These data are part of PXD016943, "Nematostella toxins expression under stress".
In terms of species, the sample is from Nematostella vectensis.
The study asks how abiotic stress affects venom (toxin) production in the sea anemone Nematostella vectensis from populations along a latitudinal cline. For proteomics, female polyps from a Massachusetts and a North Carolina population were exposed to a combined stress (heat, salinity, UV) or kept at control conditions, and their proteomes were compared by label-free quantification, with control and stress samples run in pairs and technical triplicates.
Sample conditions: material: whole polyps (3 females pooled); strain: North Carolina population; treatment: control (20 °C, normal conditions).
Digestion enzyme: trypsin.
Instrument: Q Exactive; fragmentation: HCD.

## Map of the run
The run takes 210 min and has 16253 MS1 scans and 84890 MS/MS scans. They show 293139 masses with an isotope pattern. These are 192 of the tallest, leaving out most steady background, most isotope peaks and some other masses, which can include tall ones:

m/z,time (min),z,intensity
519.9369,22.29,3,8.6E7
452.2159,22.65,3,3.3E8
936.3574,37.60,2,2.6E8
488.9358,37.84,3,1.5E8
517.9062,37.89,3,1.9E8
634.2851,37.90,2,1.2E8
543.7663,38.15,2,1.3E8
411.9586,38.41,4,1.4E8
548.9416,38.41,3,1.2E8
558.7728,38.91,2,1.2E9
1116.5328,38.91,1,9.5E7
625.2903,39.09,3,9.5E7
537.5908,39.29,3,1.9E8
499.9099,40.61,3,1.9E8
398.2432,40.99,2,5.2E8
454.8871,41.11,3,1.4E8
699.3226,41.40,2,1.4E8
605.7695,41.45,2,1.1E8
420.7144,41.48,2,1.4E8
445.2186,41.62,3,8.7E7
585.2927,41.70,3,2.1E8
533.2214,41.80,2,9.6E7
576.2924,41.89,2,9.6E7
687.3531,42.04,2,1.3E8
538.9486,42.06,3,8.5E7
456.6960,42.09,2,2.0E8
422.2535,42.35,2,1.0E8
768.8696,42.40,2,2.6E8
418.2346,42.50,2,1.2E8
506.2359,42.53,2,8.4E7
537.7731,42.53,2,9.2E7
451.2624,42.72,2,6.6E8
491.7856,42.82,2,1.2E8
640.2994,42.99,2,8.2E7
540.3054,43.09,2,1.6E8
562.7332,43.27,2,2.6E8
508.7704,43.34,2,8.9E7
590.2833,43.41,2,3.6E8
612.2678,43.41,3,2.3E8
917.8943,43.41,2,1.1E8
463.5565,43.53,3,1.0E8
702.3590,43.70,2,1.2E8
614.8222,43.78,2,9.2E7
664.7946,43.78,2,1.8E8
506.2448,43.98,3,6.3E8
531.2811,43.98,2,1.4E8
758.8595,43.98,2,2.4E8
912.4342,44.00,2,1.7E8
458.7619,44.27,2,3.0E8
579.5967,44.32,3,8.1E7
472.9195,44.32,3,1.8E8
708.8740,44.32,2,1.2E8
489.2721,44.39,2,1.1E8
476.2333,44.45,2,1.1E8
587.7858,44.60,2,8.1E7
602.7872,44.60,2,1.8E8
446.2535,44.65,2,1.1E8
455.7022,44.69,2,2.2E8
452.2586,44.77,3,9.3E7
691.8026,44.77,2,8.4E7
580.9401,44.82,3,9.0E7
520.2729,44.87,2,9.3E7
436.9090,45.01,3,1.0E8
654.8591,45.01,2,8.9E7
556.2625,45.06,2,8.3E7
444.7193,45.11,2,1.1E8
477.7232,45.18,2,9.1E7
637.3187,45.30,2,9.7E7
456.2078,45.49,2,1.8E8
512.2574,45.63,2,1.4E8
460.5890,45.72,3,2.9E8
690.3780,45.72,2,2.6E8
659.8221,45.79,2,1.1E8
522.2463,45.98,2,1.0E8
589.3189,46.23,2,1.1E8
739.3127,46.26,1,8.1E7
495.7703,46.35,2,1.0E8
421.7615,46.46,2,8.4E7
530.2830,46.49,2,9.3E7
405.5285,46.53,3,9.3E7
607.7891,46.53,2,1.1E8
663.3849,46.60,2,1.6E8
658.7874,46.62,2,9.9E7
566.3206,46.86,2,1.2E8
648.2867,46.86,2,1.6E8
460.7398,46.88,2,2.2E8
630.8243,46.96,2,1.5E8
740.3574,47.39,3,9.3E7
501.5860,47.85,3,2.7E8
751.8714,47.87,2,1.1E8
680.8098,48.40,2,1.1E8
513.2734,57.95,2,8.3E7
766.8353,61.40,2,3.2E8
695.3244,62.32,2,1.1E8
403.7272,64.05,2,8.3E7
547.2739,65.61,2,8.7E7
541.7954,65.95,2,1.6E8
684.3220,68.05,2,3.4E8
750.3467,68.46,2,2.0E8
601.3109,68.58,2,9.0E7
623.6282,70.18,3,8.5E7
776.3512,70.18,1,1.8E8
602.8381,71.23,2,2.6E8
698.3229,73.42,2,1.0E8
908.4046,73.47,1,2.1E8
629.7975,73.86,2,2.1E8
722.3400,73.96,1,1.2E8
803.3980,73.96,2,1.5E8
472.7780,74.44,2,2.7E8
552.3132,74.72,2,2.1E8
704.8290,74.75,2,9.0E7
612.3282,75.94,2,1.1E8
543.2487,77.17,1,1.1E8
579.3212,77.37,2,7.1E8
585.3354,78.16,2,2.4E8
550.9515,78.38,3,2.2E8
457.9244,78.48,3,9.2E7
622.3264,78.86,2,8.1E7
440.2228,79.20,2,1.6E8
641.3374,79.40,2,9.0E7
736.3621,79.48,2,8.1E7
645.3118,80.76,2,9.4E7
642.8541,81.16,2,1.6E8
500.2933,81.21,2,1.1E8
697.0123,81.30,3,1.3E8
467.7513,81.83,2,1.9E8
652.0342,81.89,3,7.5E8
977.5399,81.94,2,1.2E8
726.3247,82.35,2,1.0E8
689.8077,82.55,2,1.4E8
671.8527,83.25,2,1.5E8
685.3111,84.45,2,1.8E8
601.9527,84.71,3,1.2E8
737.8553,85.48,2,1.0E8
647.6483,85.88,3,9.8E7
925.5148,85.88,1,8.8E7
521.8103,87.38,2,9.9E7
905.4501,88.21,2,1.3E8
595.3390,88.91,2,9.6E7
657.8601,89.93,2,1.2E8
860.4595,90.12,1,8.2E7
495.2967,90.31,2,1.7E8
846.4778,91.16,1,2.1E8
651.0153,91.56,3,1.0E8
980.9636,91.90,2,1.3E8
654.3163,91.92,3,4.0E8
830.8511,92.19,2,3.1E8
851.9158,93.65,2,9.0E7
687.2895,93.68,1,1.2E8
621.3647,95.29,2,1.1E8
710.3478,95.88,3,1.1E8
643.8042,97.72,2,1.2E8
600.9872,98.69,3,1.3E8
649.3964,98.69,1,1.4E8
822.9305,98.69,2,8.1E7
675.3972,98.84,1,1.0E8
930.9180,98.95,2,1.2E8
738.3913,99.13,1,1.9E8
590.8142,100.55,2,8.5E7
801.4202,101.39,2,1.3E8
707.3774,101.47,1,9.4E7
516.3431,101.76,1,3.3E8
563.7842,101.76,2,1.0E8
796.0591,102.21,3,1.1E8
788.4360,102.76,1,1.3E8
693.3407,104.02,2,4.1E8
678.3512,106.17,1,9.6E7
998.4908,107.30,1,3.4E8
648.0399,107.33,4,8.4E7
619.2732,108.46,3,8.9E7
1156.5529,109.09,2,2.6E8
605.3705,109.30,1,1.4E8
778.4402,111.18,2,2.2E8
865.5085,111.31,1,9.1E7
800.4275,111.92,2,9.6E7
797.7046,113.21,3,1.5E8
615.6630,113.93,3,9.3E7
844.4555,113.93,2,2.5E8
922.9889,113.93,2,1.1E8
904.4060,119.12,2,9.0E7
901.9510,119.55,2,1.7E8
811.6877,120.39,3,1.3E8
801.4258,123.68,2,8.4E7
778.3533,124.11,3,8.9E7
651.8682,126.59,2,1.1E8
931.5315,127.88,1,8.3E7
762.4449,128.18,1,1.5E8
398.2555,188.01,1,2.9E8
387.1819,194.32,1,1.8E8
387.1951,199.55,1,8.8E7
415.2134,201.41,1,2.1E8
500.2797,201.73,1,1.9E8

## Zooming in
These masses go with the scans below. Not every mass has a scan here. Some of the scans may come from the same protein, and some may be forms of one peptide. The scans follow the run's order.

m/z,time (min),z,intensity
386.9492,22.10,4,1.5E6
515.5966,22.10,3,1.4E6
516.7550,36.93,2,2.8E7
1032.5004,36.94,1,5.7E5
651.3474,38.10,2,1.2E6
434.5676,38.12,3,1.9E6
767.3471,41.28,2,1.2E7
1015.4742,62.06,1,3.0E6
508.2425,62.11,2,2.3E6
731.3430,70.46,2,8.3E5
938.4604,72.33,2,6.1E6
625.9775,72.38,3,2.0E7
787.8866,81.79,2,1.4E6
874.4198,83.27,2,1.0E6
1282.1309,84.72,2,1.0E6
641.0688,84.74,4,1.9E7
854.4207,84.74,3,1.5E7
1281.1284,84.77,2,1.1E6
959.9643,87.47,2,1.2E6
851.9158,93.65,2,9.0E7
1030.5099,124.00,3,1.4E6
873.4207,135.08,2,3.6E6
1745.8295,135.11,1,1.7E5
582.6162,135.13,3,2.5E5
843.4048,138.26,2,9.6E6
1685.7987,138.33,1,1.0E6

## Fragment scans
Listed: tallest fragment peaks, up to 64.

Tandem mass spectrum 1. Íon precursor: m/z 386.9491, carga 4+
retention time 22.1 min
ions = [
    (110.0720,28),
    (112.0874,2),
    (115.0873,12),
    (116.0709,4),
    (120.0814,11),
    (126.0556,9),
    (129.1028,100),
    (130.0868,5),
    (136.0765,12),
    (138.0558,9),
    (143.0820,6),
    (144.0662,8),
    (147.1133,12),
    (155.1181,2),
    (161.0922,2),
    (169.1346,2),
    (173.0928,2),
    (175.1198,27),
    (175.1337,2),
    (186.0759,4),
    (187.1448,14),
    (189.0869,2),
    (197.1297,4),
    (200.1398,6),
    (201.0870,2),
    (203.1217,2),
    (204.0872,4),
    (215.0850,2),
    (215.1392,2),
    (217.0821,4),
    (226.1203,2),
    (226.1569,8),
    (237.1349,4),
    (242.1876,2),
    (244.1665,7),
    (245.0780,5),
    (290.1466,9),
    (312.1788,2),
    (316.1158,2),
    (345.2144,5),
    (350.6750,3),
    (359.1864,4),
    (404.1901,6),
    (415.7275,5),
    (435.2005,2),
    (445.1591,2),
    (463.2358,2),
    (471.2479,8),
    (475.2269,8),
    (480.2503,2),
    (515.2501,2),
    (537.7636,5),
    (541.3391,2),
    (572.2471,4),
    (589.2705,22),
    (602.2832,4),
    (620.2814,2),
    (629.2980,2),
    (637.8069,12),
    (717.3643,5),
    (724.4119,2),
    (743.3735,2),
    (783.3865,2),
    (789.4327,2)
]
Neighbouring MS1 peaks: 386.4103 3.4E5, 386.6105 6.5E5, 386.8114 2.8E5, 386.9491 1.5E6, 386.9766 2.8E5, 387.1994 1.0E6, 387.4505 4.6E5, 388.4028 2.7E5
Peaks accounted for: {"y1": 175.1198, "y5": 589.2705, "a2": 115.0873, "y11(2+)": 637.8069, "y2": 290.1466, "y4": 475.2269, "b2": 143.0820, "y3": 404.1901, "y6": 717.3643, "y7(2+)": 415.7275, "y9(2+)": 537.7636, "y6(2+)": 359.1864, "y5-NH3": 572.2471, "y10(2+)": 602.2832, "y6-NH3(2+)": 350.6750, "int. AEDE": 445.1591, "R-NH3 immonium": 112.0874, "int. AED": 316.1158, "y8(2+)": 480.2503}
Peptide call: AAKAEDELKNANDR
Estimated probability: 99%
Lower-ranked matches: none

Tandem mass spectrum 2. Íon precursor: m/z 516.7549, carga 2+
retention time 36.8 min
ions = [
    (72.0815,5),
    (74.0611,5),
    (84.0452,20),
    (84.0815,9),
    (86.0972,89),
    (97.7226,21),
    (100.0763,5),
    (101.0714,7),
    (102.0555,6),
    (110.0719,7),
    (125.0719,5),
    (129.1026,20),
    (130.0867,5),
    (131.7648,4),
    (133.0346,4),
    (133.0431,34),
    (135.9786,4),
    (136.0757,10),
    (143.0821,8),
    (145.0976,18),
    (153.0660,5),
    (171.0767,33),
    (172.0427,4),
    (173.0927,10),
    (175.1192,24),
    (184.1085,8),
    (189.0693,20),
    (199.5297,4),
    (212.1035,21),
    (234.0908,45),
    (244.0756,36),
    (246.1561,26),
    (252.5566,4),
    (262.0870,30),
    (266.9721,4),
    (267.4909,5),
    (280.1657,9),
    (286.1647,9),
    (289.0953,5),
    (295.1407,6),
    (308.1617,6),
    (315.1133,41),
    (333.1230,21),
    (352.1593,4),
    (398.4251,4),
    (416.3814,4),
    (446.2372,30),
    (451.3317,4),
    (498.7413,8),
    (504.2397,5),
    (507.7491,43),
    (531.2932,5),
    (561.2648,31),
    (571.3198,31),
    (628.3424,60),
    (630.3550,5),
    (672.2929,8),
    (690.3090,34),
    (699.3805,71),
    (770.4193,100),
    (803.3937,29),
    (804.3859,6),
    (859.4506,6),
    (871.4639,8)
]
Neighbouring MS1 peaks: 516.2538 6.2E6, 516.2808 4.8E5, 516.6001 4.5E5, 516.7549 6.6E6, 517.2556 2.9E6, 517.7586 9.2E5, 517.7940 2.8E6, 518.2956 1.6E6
Peaks accounted for: {"L/I immonium": 86.0972, "precursor-H2O(2+)": 507.7491, "y6": 690.3090, "y5": 561.2648, "y4": 446.2372, "y7": 803.3937, "y2": 246.1561, "y1": 175.1192, "b2-H2O": 212.1035, "E-H2O immonium": 84.0452, "y6-H2O": 672.2929, "a1": 101.0714, "E immonium": 102.0555, "T immonium": 74.0611}
Peptide call: QTLEDAEAR
Estimated probability: 98%
Lower-ranked matches: none
Probable second peptide in the scan: C(cam)TAAGPGLER [z=2] - b2 262.0870, b3 333.1230, y5 571.3198, y6 628.3424, y7 699.3805, y8 770.4193, y9 871.4639

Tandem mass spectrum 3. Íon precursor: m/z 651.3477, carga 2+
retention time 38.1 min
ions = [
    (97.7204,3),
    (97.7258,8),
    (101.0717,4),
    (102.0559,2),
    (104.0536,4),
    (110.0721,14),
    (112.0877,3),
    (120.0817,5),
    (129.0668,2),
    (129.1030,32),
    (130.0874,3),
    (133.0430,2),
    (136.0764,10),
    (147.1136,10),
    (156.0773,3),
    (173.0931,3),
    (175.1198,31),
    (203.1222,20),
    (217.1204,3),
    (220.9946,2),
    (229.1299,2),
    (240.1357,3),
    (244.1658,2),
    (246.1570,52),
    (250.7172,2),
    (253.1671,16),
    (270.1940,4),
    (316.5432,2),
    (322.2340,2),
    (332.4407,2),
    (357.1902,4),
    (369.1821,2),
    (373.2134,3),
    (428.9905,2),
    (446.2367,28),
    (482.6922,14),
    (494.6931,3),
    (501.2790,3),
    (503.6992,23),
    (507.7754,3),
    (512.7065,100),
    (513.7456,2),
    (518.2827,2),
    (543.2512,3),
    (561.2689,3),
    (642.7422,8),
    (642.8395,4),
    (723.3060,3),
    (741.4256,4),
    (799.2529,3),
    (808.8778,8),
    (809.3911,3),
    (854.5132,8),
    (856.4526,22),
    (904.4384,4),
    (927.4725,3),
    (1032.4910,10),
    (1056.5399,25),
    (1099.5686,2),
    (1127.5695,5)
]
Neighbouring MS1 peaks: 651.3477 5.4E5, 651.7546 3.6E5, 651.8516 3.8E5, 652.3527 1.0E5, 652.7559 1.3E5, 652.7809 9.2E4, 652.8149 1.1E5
Against scan 2, this peptide measures about 269.19 Da heavier. Recurring here: scan 2's y1, y2, y4 and y5.
Peaks accounted for: {"y2": 246.1570, "y1": 175.1198, "y4": 446.2367, "b9": 1056.5399, "b7": 856.4526, "b2-NH3": 253.1671, "y9": 1032.4910, "b10": 1127.5695, "precursor-NH3(2+)": 642.8395, "y8": 904.4384, "b2": 270.1940, "y3-H2O": 357.1902, "Q immonium": 101.0717, "b6": 741.4256, "R-NH3 immonium": 112.0877, "y5": 561.2689, "y5-H2O": 543.2512, "E immonium": 102.0559, "y2-NH3": 229.1299}
Peptide call: LRQTLEDAEAR
Estimated probability: 99%
Lower-ranked matches: none

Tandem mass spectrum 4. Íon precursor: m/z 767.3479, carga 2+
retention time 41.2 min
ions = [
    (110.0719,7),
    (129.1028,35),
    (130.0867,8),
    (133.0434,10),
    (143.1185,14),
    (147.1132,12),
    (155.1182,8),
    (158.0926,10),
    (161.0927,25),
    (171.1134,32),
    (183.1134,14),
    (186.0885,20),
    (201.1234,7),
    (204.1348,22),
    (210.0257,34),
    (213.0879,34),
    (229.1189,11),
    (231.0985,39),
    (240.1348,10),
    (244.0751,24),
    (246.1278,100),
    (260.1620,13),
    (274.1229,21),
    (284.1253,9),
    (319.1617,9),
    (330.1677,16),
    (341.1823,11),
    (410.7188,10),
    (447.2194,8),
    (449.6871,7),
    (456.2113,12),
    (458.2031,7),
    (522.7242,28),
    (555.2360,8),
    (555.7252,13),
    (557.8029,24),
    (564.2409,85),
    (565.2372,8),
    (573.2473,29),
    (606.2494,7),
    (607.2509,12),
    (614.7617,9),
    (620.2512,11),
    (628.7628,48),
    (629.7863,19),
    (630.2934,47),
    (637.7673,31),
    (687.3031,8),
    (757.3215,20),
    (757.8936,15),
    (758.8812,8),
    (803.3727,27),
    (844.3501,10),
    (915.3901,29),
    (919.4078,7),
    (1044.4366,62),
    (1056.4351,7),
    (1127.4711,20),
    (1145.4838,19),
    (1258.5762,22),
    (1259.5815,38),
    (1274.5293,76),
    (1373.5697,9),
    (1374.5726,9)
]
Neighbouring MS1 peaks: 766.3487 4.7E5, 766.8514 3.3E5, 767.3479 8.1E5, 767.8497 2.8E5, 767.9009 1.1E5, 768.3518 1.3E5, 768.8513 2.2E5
Peaks accounted for: {"b11-H2O(2+)": 564.2409, "b12": 1274.5293, "b10": 1044.4366, "b12-H2O(2+)": 628.7628, "int. ET": 231.0985, "int. ET-H2O": 213.0879, "int. VA": 171.1134, "b12(2+)": 637.7673, "b11(2+)": 573.2473, "b9": 915.3901, "b10(2+)": 522.7242, "y2": 161.0927, "b7": 757.3215, "b11-H2O": 1127.4711, "b2": 186.0885, "b11": 1145.4838, "int. TEV": 330.1677, "int. VA-CO": 143.1185, "y3": 260.1620, "int. EV": 229.1189, "b8": 844.3501, "a2": 158.0926, "b13(2+)": 687.3031, "int. EV-CO": 201.1234, "b9(2+)": 458.2031, "b9-NH3(2+)": 449.6871}
Peptide call: NANDRADSAETEVAA
Estimated probability: 99%
Lower-ranked matches: none

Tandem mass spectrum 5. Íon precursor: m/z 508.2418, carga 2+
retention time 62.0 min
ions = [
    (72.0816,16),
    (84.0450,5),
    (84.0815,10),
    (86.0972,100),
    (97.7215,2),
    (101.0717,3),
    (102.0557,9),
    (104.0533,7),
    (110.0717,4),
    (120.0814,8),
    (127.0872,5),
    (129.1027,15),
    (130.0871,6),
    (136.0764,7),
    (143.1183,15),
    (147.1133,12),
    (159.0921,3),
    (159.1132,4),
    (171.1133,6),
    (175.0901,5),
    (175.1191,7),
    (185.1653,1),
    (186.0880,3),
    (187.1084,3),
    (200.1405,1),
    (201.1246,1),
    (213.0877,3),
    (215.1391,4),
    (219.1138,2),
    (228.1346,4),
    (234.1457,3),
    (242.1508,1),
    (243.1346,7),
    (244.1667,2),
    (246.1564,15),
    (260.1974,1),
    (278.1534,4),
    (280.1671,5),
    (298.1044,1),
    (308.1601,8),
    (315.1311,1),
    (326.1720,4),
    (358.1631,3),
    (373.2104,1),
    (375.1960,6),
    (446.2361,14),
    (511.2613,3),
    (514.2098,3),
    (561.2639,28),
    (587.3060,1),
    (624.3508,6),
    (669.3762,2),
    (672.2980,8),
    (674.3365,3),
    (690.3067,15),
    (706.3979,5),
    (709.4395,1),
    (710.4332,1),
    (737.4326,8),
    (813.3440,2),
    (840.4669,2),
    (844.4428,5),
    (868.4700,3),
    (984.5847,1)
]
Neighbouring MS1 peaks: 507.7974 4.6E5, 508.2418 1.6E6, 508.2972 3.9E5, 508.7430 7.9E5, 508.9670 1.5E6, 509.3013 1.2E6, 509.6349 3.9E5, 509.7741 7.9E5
Relative to scan 2, this peptide measures about 17.03 Da lighter. Recurring here: scan 2's y1, y2, y4, y5 and y6.
Peaks accounted for: {"L/I immonium": 86.0972, "y5": 561.2639, "y2": 246.1564, "y6": 690.3067, "y4": 446.2361, "E immonium": 102.0557, "y6-H2O": 672.2980, "b3-H2O": 308.1601, "int. LE": 243.1346, "y1": 175.1191, "y3": 375.1960, "a1": 84.0450, "b3": 326.1720, "int. TL": 215.1391, "Q immonium": 101.0717, "b2": 213.0877, "int. LED": 358.1631}
Peptide call: (pyro)-QTLEDAEAR
Estimated probability: 99%
Lower-ranked matches: none

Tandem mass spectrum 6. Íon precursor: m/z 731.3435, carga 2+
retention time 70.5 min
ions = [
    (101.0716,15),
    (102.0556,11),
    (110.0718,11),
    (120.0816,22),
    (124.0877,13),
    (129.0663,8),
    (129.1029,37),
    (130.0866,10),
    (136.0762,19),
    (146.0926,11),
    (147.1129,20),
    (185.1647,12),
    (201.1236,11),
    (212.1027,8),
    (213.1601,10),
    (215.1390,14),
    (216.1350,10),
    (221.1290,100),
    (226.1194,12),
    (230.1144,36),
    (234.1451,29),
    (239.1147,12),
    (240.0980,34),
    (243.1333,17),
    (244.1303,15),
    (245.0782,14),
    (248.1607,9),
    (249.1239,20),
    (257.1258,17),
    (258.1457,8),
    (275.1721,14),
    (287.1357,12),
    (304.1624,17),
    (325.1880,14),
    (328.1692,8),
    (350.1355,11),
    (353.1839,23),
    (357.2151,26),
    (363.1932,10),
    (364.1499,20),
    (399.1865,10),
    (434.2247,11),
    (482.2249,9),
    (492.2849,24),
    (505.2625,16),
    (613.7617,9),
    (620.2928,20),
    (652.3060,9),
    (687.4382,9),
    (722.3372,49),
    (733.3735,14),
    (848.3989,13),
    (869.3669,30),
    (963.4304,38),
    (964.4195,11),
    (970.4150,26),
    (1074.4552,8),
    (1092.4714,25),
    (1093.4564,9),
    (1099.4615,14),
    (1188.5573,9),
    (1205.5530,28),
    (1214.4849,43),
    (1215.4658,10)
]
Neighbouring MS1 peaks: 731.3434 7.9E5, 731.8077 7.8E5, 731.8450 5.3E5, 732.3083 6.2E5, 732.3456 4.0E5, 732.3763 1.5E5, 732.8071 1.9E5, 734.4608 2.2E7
Peaks accounted for: {"precursor-H2O(2+)": 722.3372, "y9": 963.4304, "y1-H2O": 129.1029, "b2-NH3": 240.0980, "y2": 234.1451, "y11": 1205.5530, "y10": 1092.4714, "b3-NH3": 353.1839, "y6": 620.2928, "y1": 147.1129, "b2": 257.1258, "y5": 505.2625, "a1": 101.0716, "y7": 733.3735, "y8": 848.3989, "b2-H2O": 239.1147, "E immonium": 102.0556, "y4": 434.2247, "y3": 363.1932, "y2-H2O": 216.1350, "y1-NH3": 130.0866, "y10-H2O": 1074.4552}
Peptide call: QQLEDDLDAAESK
Estimated probability: 99%
Lower-ranked matches: none

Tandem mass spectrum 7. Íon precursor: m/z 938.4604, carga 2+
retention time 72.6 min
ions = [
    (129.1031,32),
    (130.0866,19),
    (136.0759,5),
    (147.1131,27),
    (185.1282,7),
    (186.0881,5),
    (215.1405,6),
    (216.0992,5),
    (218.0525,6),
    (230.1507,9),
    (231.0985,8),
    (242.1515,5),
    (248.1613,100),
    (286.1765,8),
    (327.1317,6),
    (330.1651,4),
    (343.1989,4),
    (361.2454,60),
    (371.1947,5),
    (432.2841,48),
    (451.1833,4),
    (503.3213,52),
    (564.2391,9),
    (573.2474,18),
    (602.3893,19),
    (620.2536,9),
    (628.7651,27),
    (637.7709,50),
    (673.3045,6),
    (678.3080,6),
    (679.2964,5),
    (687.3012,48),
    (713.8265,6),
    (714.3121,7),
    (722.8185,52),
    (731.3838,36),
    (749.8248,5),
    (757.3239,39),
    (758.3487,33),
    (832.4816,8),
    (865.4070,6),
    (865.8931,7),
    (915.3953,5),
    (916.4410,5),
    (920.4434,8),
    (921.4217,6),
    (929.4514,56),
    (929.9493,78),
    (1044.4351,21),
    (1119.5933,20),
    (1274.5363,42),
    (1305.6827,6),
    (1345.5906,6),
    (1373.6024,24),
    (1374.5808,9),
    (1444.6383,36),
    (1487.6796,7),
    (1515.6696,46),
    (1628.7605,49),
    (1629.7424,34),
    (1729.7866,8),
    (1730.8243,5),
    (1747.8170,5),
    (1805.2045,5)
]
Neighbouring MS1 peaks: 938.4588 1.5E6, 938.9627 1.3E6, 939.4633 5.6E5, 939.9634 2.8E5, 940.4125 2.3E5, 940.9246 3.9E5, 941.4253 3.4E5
Compared with scan 4, this peptide measures about 342.23 Da heavier. Recurring here: scan 4's b2, b7, b9, b10, b11(2+), b12, b12(2+) and b13(2+). Shifted by that mass: scan 4's y2 to 503.3213 (y5 here), y3 to 602.3893 (y6 here).
Peaks accounted for: {"y2": 248.1613, "precursor-NH3(2+)": 929.9493, "y3": 361.2454, "precursor-H2O(2+)": 929.4514, "y5": 503.3213, "b14(2+)": 722.8185, "b12(2+)": 637.7709, "b16": 1628.7605, "b13(2+)": 687.3012, "y4": 432.2841, "b15": 1515.6696, "b12": 1274.5363, "b7": 757.3239, "b14": 1444.6383, "y14(2+)": 731.3838, "b15(2+)": 758.3487, "y1-H2O": 129.1031, "b12-H2O(2+)": 628.7651, "y1": 147.1131, "b13": 1373.6024, "b10": 1044.4351, "y11": 1119.5933, "y1-NH3": 130.0866, "y6": 602.3893, "b11(2+)": 573.2474, "b11-H2O(2+)": 564.2391, "y2-H2O": 230.1507, "int. ET": 231.0985, "int. ALT": 286.1765, "y8": 832.4816, "b17": 1729.7866, "int. AL": 185.1282, "b14-NH3(2+)": 714.3121, "a15": 1487.6796, "b17(2+)": 865.4070, "int. LT": 215.1405, "b15-NH3(2+)": 749.8248, "b9": 915.3953, "b2": 186.0881, "int. EVAA": 371.1947, "int. VAA": 242.1515, "int. TEV": 330.1651}
Peptide call: NANDRADSAETEVAALTK
Estimated probability: 99%
Lower-ranked matches: none

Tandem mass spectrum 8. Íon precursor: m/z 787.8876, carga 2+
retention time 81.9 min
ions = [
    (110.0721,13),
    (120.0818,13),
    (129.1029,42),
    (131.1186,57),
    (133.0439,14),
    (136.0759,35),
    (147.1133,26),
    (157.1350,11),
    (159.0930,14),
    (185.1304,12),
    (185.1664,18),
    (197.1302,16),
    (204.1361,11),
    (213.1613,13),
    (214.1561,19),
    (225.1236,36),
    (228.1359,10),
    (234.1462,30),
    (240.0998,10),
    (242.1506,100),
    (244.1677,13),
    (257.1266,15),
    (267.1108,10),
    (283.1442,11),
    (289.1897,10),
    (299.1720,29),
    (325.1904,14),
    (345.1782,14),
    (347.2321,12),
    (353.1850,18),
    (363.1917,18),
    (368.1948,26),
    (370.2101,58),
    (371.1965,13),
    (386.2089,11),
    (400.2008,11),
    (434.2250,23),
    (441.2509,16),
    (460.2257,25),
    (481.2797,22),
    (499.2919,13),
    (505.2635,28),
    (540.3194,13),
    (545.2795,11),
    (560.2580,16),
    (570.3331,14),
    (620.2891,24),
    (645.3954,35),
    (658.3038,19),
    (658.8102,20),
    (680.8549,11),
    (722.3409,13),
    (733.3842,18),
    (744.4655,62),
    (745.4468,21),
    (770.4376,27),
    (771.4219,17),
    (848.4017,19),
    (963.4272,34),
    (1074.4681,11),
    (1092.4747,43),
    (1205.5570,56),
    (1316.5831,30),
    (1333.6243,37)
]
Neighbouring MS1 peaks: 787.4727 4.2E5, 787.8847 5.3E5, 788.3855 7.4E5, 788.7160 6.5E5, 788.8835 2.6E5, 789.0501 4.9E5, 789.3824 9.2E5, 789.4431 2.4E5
Relative to scan 6, the neutral mass is about 113.09 Da heavier. Shared peaks include scan 6's y4, y5, y6, y7, y8, y9, y10 and y11. Moved by the same mass: scan 6's b2 to 370.2101 (b3 here).
Peaks accounted for: {"b2": 242.1506, "b3": 370.2101, "y11": 1205.5570, "y10": 1092.4747, "y1-H2O": 129.1029, "y12": 1333.6243, "b2-NH3": 225.1236, "y9": 963.4272, "y2": 234.1462, "y12-NH3": 1316.5831, "y5": 505.2635, "y1": 147.1133, "y6": 620.2891, "y4": 434.2250, "y12-H2O(2+) M+1": 658.8102, "y8": 848.4017, "a2": 214.1561, "y12-H2O(2+)": 658.3038, "y7": 733.3842, "b3-NH3": 353.1850, "y3": 363.1917, "int. QQ": 257.1266, "y3-H2O": 345.1782, "int. QLE": 371.1965, "y13-H2O(2+)": 722.3409, "y10-H2O": 1074.4681}
Peptide call: LQQLEDDLDAAESK
Estimated probability: 99%
Lower-ranked matches: none

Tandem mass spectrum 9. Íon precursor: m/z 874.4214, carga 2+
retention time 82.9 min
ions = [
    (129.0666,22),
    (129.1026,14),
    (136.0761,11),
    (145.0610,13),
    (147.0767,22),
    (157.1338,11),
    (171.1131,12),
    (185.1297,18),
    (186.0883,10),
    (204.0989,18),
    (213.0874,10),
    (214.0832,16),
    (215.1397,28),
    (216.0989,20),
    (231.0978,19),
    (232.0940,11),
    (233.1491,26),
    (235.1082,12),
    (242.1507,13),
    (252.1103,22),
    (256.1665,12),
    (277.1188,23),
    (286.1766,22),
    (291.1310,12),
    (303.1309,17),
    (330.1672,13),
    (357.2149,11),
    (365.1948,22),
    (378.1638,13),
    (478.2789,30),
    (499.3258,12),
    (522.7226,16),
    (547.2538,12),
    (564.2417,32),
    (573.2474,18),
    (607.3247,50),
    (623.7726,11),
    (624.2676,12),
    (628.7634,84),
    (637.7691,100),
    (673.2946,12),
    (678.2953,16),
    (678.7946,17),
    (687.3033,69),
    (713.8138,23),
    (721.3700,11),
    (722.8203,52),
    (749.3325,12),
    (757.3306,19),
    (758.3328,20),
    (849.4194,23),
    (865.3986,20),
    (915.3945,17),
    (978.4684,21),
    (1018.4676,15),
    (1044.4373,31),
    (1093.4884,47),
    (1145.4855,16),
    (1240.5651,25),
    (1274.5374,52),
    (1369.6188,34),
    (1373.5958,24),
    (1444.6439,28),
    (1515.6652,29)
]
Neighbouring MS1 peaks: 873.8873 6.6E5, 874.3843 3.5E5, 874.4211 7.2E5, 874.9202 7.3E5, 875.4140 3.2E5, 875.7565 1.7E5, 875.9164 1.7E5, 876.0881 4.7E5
Relative to scan 7, this peptide measures about 128.08 Da lighter. Recurring here: that scan's b12, b12(2+), b13, b13(2+), b14, b14(2+), b15 and b15(2+).
Peaks accounted for: {"b12(2+)": 637.7691, "b12-H2O(2+)": 628.7634, "b13(2+)": 687.3033, "b12": 1274.5374, "b14(2+)": 722.8203, "b11-H2O(2+)": 564.2417, "b10": 1044.4373, "b15": 1515.6652, "y2-H2O": 215.1397, "b14": 1444.6439, "y2": 233.1491, "b13": 1373.5958, "b14-H2O(2+)": 713.8138, "y3-H2O": 286.1766, "b15(2+)": 758.3328, "precursor-H2O(2+)": 865.3986, "int. ET": 231.0978, "b7": 757.3306, "int. AL": 185.1297, "b11(2+)": 573.2474, "b9": 915.3945, "b13-NH3(2+)": 678.7946, "b10(2+)": 522.7226, "b13-H2O(2+)": 678.2953, "b11": 1145.4855, "int. TEV": 330.1672, "int. VAA": 242.1507, "b15-H2O(2+)": 749.3325, "int. AAL": 256.1665, "int. VA": 171.1131, "y4-H2O": 357.2149, "int. AL-CO": 157.1338, "int. ET-H2O": 213.0874, "b2": 186.0883}
Peptide call: NANDRADSAETEVAALT
Estimated probability: 90%
Lower-ranked matches: none

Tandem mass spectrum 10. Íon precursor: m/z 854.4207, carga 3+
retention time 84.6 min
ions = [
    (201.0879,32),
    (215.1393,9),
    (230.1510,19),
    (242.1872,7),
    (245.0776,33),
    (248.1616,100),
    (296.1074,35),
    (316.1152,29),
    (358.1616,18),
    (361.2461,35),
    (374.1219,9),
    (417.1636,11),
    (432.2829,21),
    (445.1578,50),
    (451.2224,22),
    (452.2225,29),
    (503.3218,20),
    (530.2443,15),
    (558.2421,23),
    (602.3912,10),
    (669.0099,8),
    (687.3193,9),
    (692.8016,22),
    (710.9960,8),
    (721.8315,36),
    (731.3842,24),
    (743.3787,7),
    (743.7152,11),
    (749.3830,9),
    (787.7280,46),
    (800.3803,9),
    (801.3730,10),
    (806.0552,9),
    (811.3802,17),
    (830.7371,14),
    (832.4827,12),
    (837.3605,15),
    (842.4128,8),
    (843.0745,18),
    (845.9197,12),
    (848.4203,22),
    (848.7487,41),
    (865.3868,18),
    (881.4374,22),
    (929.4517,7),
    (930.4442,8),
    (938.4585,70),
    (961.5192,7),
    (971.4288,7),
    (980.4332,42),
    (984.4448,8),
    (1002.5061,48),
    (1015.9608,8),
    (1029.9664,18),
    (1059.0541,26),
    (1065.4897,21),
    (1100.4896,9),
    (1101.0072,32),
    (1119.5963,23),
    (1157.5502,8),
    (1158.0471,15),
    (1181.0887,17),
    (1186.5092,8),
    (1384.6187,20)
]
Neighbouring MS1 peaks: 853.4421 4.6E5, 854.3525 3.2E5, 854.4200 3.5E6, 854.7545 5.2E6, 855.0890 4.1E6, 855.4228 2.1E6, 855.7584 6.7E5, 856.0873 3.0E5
Relative to scan 7, this peptide measures about 685.33 Da heavier. Shared peaks include scan 7's y2, y3, y4, y5, y6, y8, y11 and y14(2+). Shifted by that mass, divided by the ion's charge: that scan's b12(2+) to 980.4332 (b18(2+) here), b13(2+) to 1029.9664 (b19(2+) here), b14(2+) to 1065.4897 (b20(2+) here), b15(2+) to 1101.0072 (b21(2+) here).
Peaks accounted for: {"y2": 248.1616, "y18(2+)": 938.4585, "b4": 445.1578, "y19(2+)": 1002.5061, "y22(3+)": 787.7280, "b18(2+)": 980.4332, "precursor-NH3(3+)": 848.7487, "b13(2+)": 721.8315, "y3": 361.2461, "int. ED": 245.0776, "b2": 201.0879, "b21(2+)": 1101.0072, "b3": 316.1152, "y20(2+)": 1059.0541, "y14(2+)": 731.3842, "b5": 558.2421, "y11": 1119.5963, "y17(2+)": 881.4374, "precursor-H2O(3+)": 848.4203, "y4": 432.2829, "b20(2+)": 1065.4897, "y5": 503.3218, "y2-H2O": 230.1510, "int. DEL": 358.1616, "b16(2+)": 865.3868, "b19(2+)": 1029.9664, "y22(2+)": 1181.0887, "a5": 530.2443, "b22(2+) M+1": 1158.0471, "y23(3+)": 830.7371, "y16(2+)": 845.9197, "y8": 832.4827, "a4": 417.1636, "y6": 602.3912, "y21(3+)": 749.3830, "b10": 1100.4896, "b7": 800.3803, "int. LT": 215.1393, "int. EDE": 374.1219, "b22(2+)": 1157.5502, "y18-H2O(2+)": 929.4517, "int. LK": 242.1872, "y9": 961.5192, "b18-H2O(2+)": 971.4288}
Peptide call: AEDELKNANDRADSAETEVAALTK
Estimated probability: 99%
Lower-ranked matches: none

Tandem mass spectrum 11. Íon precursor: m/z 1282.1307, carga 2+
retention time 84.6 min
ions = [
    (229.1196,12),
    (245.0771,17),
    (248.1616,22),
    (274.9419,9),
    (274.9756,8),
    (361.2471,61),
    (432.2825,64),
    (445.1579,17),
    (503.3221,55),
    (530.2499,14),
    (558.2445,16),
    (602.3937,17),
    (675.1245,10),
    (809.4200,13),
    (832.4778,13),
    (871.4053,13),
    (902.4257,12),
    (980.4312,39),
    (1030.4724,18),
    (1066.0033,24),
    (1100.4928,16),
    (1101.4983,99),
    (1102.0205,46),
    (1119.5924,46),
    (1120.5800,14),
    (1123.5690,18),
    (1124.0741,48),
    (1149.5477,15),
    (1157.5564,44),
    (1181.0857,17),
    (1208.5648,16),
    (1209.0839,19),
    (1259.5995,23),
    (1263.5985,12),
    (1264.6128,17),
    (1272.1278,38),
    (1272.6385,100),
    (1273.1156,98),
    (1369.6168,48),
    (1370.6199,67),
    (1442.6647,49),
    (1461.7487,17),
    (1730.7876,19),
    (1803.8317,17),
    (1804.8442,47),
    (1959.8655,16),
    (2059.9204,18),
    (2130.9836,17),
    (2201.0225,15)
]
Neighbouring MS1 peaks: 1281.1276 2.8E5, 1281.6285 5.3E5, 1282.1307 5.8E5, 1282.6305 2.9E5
Peaks accounted for: {"precursor-H2O(2+) M+1": 1272.6385, "b10 M+1": 1101.4983, "y4": 432.2825, "y3": 361.2471, "y5": 503.3221, "b13": 1442.6647, "y21(2+) M+1": 1124.0741, "y11": 1119.5924, "b22(2+)": 1157.5564, "b18(2+)": 980.4312, "precursor-H2O(2+)": 1272.1278, "y2": 248.1616, "y21(2+)": 1123.5690, "b4": 445.1579, "int. ED": 245.0771, "y6": 602.3937, "y22(2+)": 1181.0857, "y14": 1461.7487, "b10": 1100.4928, "b18": 1959.8655, "b5": 558.2445, "b21": 2201.0225, "a5": 530.2499, "y8": 832.4778, "b8": 871.4053, "int. EV": 229.1196}
Peptide call: AEDELKNANDRADSAETEVAALTK via the M+2 peak
Estimated probability: 99%
Lower-ranked matches: none

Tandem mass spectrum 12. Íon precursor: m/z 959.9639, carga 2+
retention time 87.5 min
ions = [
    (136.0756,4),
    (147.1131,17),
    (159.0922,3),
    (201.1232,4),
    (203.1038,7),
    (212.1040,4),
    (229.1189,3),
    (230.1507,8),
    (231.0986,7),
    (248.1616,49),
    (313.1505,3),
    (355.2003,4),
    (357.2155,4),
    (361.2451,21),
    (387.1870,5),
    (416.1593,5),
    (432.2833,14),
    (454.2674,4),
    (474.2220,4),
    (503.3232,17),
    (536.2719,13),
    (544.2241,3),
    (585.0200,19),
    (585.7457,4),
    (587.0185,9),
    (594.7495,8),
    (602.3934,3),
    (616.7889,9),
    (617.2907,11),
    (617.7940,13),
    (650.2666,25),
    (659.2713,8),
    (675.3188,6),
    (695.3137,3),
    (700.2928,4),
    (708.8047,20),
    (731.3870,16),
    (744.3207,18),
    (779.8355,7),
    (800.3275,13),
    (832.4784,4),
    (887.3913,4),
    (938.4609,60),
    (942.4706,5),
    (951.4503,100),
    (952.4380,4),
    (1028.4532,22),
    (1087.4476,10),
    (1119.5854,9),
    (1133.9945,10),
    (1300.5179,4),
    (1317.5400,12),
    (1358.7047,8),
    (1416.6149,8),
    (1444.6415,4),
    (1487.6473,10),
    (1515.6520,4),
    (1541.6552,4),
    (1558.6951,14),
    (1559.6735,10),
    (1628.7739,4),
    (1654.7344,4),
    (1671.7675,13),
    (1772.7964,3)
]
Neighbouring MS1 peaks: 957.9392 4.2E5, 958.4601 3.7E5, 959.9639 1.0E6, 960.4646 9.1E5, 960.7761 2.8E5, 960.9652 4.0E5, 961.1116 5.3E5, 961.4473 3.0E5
Relative to scan 7, this peptide measures about 43.01 Da heavier. The peaks in common include that scan's y2, y3, y4, y5, y6, y8, y11 and y14(2+). Shifted by that mass, divided by the ion's charge: that scan's b7 to 800.3275, b10 to 1087.4476, b11(2+) to 594.7495, b12 to 1317.5400, b12(2+) to 659.2713.
Peaks accounted for: {"precursor-NH3(2+)": 951.4503, "y2": 248.1616, "b12-H2O(2+)": 650.2666, "y3": 361.2451, "b13(2+)": 708.8047, "b14(2+)": 744.3207, "y1": 147.1131, "y5": 503.3232, "y14(2+)": 731.3870, "y4": 432.2833, "b15": 1558.6951, "b16": 1671.7675, "b7": 800.3275, "b12": 1317.5400, "b14": 1487.6473, "b10": 1087.4476, "y11": 1119.5854, "b12(2+)": 659.2713, "b11(2+)": 594.7495, "b13": 1416.6149, "y2-H2O": 230.1507, "b15(2+)": 779.8355, "int. ET-CO": 203.1038, "int. ET": 231.0986, "b11-H2O(2+)": 585.7457, "b13-NH3(2+)": 700.2928, "b15-NH3": 1541.6552, "int. AALT": 357.2155, "b12-NH3": 1300.5179, "int. EV-CO": 201.1232, "y8": 832.4784, "b16-NH3": 1654.7344, "b17": 1772.7964, "b10(2+)": 544.2241, "int. EV": 229.1189, "y6": 602.3934}
Peptide call: (carb)-NANDRADSAETEVAALTK
Estimated probability: 60%
Lower-ranked matches: none

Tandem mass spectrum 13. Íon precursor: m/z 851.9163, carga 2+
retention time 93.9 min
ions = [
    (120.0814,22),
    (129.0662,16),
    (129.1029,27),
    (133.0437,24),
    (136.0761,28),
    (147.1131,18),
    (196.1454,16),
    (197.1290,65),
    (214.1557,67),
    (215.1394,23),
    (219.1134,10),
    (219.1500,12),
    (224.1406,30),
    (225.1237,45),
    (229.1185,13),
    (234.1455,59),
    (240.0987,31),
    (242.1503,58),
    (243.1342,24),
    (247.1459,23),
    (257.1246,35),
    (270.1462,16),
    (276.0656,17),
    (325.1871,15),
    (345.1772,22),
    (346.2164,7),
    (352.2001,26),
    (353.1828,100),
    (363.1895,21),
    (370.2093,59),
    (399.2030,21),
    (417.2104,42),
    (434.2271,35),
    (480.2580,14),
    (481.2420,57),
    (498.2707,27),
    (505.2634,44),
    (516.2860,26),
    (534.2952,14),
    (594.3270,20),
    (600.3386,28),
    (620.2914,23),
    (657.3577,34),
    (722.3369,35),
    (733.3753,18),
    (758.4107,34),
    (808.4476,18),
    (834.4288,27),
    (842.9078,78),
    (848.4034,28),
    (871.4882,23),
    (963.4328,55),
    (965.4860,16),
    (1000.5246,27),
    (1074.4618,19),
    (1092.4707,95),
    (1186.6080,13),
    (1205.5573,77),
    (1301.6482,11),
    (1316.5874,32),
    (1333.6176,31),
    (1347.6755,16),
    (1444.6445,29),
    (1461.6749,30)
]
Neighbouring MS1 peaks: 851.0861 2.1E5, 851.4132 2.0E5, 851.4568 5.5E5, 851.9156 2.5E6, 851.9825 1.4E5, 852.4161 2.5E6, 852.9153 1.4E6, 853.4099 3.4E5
Compared with scan 8, this peptide measures about 128.06 Da heavier. Recurring here: that scan's y5, y6, y7, y8, y9, y10, y11 and y12. Moved by the same mass: scan 8's b2 to 370.2093 (b3 here), b3 to 498.2707 (b4 here).
Peaks accounted for: {"b3-NH3": 353.1828, "y10": 1092.4707, "precursor-H2O(2+)": 842.9078, "y11": 1205.5573, "a2": 214.1557, "y2": 234.1455, "b3": 370.2093, "b2": 242.1503, "b4-NH3": 481.2420, "y9": 963.4328, "b2-NH3": 225.1237, "y5": 505.2634, "y4": 434.2271, "y13-H2O(2+)": 722.3369, "int. QQ": 257.1246, "y12-NH3": 1316.5874, "y12": 1333.6176, "b2-H2O": 224.1406, "y13": 1461.6749, "y13-NH3": 1444.6445, "y8": 848.4034, "b4": 498.2707, "y1-H2O": 129.1029, "b3-H2O": 352.2001, "int. LE": 243.1342, "y6": 620.2914, "int. LE-CO": 215.1394, "y3-H2O": 345.1772, "y3": 363.1895, "b5-NH3": 594.3270, "y10-H2O": 1074.4618, "y1": 147.1131, "y7": 733.3753, "b4-H2O": 480.2580, "int. DL": 229.1185}
Peptide call: QLQQLEDDLDAAESK
Estimated probability: 99%
Lower-ranked matches: none

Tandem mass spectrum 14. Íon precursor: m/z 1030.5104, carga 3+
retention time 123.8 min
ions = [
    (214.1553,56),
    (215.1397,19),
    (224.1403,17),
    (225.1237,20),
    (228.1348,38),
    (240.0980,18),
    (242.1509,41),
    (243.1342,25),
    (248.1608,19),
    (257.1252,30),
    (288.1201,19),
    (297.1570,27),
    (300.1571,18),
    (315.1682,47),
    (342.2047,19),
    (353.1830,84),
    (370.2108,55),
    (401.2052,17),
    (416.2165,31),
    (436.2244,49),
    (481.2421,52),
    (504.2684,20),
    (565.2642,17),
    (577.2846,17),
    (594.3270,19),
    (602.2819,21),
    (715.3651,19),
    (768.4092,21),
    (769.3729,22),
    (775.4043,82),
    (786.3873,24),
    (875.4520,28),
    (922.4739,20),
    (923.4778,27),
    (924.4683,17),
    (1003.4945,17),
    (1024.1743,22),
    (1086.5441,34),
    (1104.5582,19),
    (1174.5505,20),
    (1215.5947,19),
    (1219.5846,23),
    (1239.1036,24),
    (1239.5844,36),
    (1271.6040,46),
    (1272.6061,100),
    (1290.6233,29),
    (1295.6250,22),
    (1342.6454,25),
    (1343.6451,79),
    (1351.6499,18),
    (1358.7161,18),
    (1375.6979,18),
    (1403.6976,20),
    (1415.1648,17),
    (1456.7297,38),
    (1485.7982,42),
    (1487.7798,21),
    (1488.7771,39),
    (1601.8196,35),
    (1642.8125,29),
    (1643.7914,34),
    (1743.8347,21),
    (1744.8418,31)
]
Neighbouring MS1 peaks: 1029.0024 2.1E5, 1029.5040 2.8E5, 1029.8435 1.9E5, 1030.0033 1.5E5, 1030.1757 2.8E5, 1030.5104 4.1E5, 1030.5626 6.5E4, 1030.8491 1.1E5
Peaks accounted for: {"y12-H2O": 1272.6061, "b3-NH3": 353.1830, "a2": 214.1553, "b3": 370.2108, "b4-NH3": 481.2421, "b2": 242.1509, "y15-NH3": 1601.8196, "y10-H2O": 1086.5441, "int. AESK": 416.2165, "int. QQ": 257.1252, "y12": 1290.6233, "y8": 875.4520, "int. LE": 243.1342, "y11": 1219.5846, "precursor-NH3(3+)": 1024.1743, "y24(2+)": 1295.6250, "y22(2+)": 1174.5505, "b2-NH3": 225.1237, "y13": 1403.6976, "y10": 1104.5582, "int. AES": 288.1201, "b5-NH3": 594.3270, "int. LT": 215.1397, "int. LDA": 300.1571, "b2-H2O": 224.1403, "y5": 577.2846, "y7-NH3(2+)": 401.2052, "y26-NH3(2+)": 1415.1648}
Peptide call: QLQQLEDDLDAAESKLADTQGQLTEAEK via the M+2 peak
Estimated probability: 75%
Lower-ranked matches: QLQQ(deam)LEDDLDAAESKLADTQGQLTEAEK via the M+1 peak (10%)
The 1 Da shift has two readings: isotope or deamidation.

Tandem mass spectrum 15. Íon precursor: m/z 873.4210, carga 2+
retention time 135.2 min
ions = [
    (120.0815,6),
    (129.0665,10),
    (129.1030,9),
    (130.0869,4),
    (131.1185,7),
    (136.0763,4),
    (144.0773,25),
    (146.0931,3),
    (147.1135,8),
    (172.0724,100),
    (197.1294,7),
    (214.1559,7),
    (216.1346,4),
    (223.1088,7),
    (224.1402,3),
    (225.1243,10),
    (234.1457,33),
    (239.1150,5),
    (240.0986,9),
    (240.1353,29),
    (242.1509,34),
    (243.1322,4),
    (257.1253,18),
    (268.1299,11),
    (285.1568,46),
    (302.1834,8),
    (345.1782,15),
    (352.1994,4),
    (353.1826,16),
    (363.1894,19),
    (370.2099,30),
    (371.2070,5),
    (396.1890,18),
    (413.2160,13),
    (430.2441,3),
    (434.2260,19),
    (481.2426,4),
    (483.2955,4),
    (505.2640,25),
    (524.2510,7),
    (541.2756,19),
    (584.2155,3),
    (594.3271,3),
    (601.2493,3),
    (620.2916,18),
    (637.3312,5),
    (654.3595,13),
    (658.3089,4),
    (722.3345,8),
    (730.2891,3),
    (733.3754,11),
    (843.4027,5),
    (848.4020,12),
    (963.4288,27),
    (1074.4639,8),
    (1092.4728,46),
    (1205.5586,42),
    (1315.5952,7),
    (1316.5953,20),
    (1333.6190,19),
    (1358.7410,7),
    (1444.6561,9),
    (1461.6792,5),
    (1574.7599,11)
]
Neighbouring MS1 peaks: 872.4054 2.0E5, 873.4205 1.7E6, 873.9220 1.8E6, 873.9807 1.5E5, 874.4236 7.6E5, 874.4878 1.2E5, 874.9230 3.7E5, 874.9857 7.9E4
Compared with scan 13, this peptide measures about 43.01 Da heavier. Shared peaks include scan 13's y6, y7, y8, y9, y10, y11, y12 and y13. Moved by the same mass: that scan's b2 to 285.1568, b3 to 413.2160, b4 to 541.2756.
Peaks accounted for: {"b1": 172.0724, "y10": 1092.4728, "b2": 285.1568, "y11": 1205.5586, "int. LQ": 242.1509, "y2": 234.1457, "int. LQQ": 370.2099, "y9": 963.4288, "a1": 144.0773, "y5": 505.2640, "y12-NH3": 1316.5953, "y12": 1333.6190, "y4": 434.2260, "y3": 363.1894, "b4": 541.2756, "int. QQ": 257.1253, "y6": 620.2916, "b3-NH3": 396.1890, "y3-H2O": 345.1782, "b3": 413.2160, "b5": 654.3595, "y8": 848.4020, "y7": 733.3754, "b2-NH3": 268.1299, "y14": 1574.7599, "y1-H2O": 129.1030, "y13-NH3": 1444.6561, "y10-H2O": 1074.4639, "y13-H2O(2+)": 722.3345, "y1": 147.1135, "b4-NH3": 524.2510, "int. LQ-CO": 214.1559, "y12-H2O": 1315.5952, "y13": 1461.6792, "b5-NH3": 637.3312, "y1-NH3": 130.0869, "y2-H2O": 216.1346, "y12-H2O(2+)": 658.3089, "int. LQQL": 483.2955}
Peptide call: (carb)-QLQQLEDDLDAAESK
Estimated probability: 85%
Lower-ranked matches: none

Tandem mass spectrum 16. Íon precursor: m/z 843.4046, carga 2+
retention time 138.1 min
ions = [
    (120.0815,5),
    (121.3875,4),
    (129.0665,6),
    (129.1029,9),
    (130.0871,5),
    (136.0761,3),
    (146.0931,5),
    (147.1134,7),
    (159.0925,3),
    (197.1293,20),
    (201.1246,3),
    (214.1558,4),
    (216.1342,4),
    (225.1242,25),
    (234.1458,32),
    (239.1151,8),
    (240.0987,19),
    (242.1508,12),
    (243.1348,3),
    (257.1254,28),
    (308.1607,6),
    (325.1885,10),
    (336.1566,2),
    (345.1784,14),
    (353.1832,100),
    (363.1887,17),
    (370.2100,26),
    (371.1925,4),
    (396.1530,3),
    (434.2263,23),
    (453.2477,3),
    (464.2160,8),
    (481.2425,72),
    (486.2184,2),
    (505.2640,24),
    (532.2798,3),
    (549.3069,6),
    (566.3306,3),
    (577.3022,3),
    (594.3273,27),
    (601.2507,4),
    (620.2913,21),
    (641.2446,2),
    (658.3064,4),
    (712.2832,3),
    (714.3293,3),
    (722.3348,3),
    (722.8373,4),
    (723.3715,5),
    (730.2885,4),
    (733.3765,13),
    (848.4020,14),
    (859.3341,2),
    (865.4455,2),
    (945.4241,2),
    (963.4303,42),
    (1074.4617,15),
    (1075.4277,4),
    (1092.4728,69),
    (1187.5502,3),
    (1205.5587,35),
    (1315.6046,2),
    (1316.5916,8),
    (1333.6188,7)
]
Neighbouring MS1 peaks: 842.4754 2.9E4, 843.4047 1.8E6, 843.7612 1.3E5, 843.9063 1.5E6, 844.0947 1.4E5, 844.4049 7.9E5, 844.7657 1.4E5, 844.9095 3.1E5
Relative to scan 13, this peptide measures about 17.02 Da lighter. The peaks in common include that scan's y5, y6, y7, y8, y9, y10, y11 and y12. Moved by the same mass: scan 13's b2 to 225.1242, b3 to 353.1832, b4 to 481.2425.
Peaks accounted for: {"b3": 353.1832, "b4": 481.2425, "y10": 1092.4728, "y9": 963.4303, "y11": 1205.5587, "y2": 234.1458, "int. QQ": 257.1254, "b5": 594.3273, "int. LQQ": 370.2100, "b2": 225.1242, "y5": 505.2640, "y4": 434.2263, "y6": 620.2913, "a2": 197.1293, "y3": 363.1887, "y10-H2O": 1074.4617, "y3-H2O": 345.1784, "y8": 848.4020, "y7": 733.3765, "int. LQ": 242.1508, "a3": 325.1885, "y1-H2O": 129.1029, "y12-NH3": 1316.5916, "b4-NH3": 464.2160, "y12": 1333.6188, "y1": 147.1134, "y1-NH3": 130.0871, "b6": 723.3715, "int. QLE": 371.1925, "y12-H2O(2+)": 658.3064, "int. LQ-CO": 214.1558, "y2-H2O": 216.1342, "y13-H2O(2+) M+1": 722.8373, "int. LE": 243.1348, "y13-H2O(2+)": 722.3348, "b5-NH3": 577.3022, "a4": 453.2477, "a5": 566.3306, "y11-H2O": 1187.5502, "b3-NH3": 336.1566, "int. QLED": 486.2184, "y12-H2O": 1315.6046, "y9-H2O": 945.4241}
Peptide call: (pyro)-QLQQLEDDLDAAESK
Estimated probability: 99%
Lower-ranked matches: none

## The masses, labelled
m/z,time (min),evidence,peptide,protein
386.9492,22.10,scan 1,AAKAEDELKNANDR,Tropomyosin (Q6S5G5)
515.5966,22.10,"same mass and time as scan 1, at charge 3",AAKAEDELKNANDR,Tropomyosin (Q6S5G5)
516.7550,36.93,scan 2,QTLEDAEAR,Tropomyosin (Q6S5G5)
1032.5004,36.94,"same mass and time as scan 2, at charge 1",QTLEDAEAR,Tropomyosin (Q6S5G5)
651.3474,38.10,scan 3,LRQTLEDAEAR,Tropomyosin (Q6S5G5)
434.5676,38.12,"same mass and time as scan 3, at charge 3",LRQTLEDAEAR,Tropomyosin (Q6S5G5)
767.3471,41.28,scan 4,NANDRADSAETEVAA,Tropomyosin (Q6S5G5)
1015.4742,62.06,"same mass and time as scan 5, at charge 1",(pyro)-QTLEDAEAR,Tropomyosin (Q6S5G5)
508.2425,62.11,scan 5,(pyro)-QTLEDAEAR,Tropomyosin (Q6S5G5)
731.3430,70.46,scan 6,QQLEDDLDAAESK,Tropomyosin (Q6S5G5)
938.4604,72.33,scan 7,NANDRADSAETEVAALTK,Tropomyosin (Q6S5G5)
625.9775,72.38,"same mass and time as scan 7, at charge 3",NANDRADSAETEVAALTK,Tropomyosin (Q6S5G5)
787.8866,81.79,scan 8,LQQLEDDLDAAESK,Tropomyosin (Q6S5G5)
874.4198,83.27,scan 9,NANDRADSAETEVAALT,Tropomyosin (Q6S5G5)
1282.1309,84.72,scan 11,AEDELKNANDRADSAETEVAALTK via the M+2 peak,Tropomyosin (Q6S5G5)
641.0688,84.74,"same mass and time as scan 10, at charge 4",AEDELKNANDRADSAETEVAALTK,Tropomyosin (Q6S5G5)
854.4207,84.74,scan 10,AEDELKNANDRADSAETEVAALTK,Tropomyosin (Q6S5G5)
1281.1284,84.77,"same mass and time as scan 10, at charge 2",AEDELKNANDRADSAETEVAALTK,Tropomyosin (Q6S5G5)
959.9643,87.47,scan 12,(carb)-NANDRADSAETEVAALTK (uncertain),"Tropomyosin (Q6S5G5), if the peptide is right"
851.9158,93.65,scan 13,QLQQLEDDLDAAESK,Tropomyosin (Q6S5G5)
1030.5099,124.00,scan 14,QLQQLEDDLDAAESKLADTQGQLTEAEK via the M+2 peak (uncertain),Tropomyosin (Q6S5G5)
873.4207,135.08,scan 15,(carb)-QLQQLEDDLDAAESK,Tropomyosin (Q6S5G5)
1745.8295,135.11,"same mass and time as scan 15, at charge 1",(carb)-QLQQLEDDLDAAESK,Tropomyosin (Q6S5G5)
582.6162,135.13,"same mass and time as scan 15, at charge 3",(carb)-QLQQLEDDLDAAESK,Tropomyosin (Q6S5G5)
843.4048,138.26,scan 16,(pyro)-QLQQLEDDLDAAESK,Tropomyosin (Q6S5G5)
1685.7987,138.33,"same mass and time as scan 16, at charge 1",(pyro)-QLQQLEDDLDAAESK,Tropomyosin (Q6S5G5)

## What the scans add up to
- Scans 1, 2, 3, 4, 5, 6, 7, 8, 9, 10, 11, 13, 14, 15 and 16: 11 peptides of Tropomyosin (NEMVEDRAFT_v1g237239, Q6S5G5). These scans cover residues 11-76 of its 242 residues. Scan 12 may belong here too.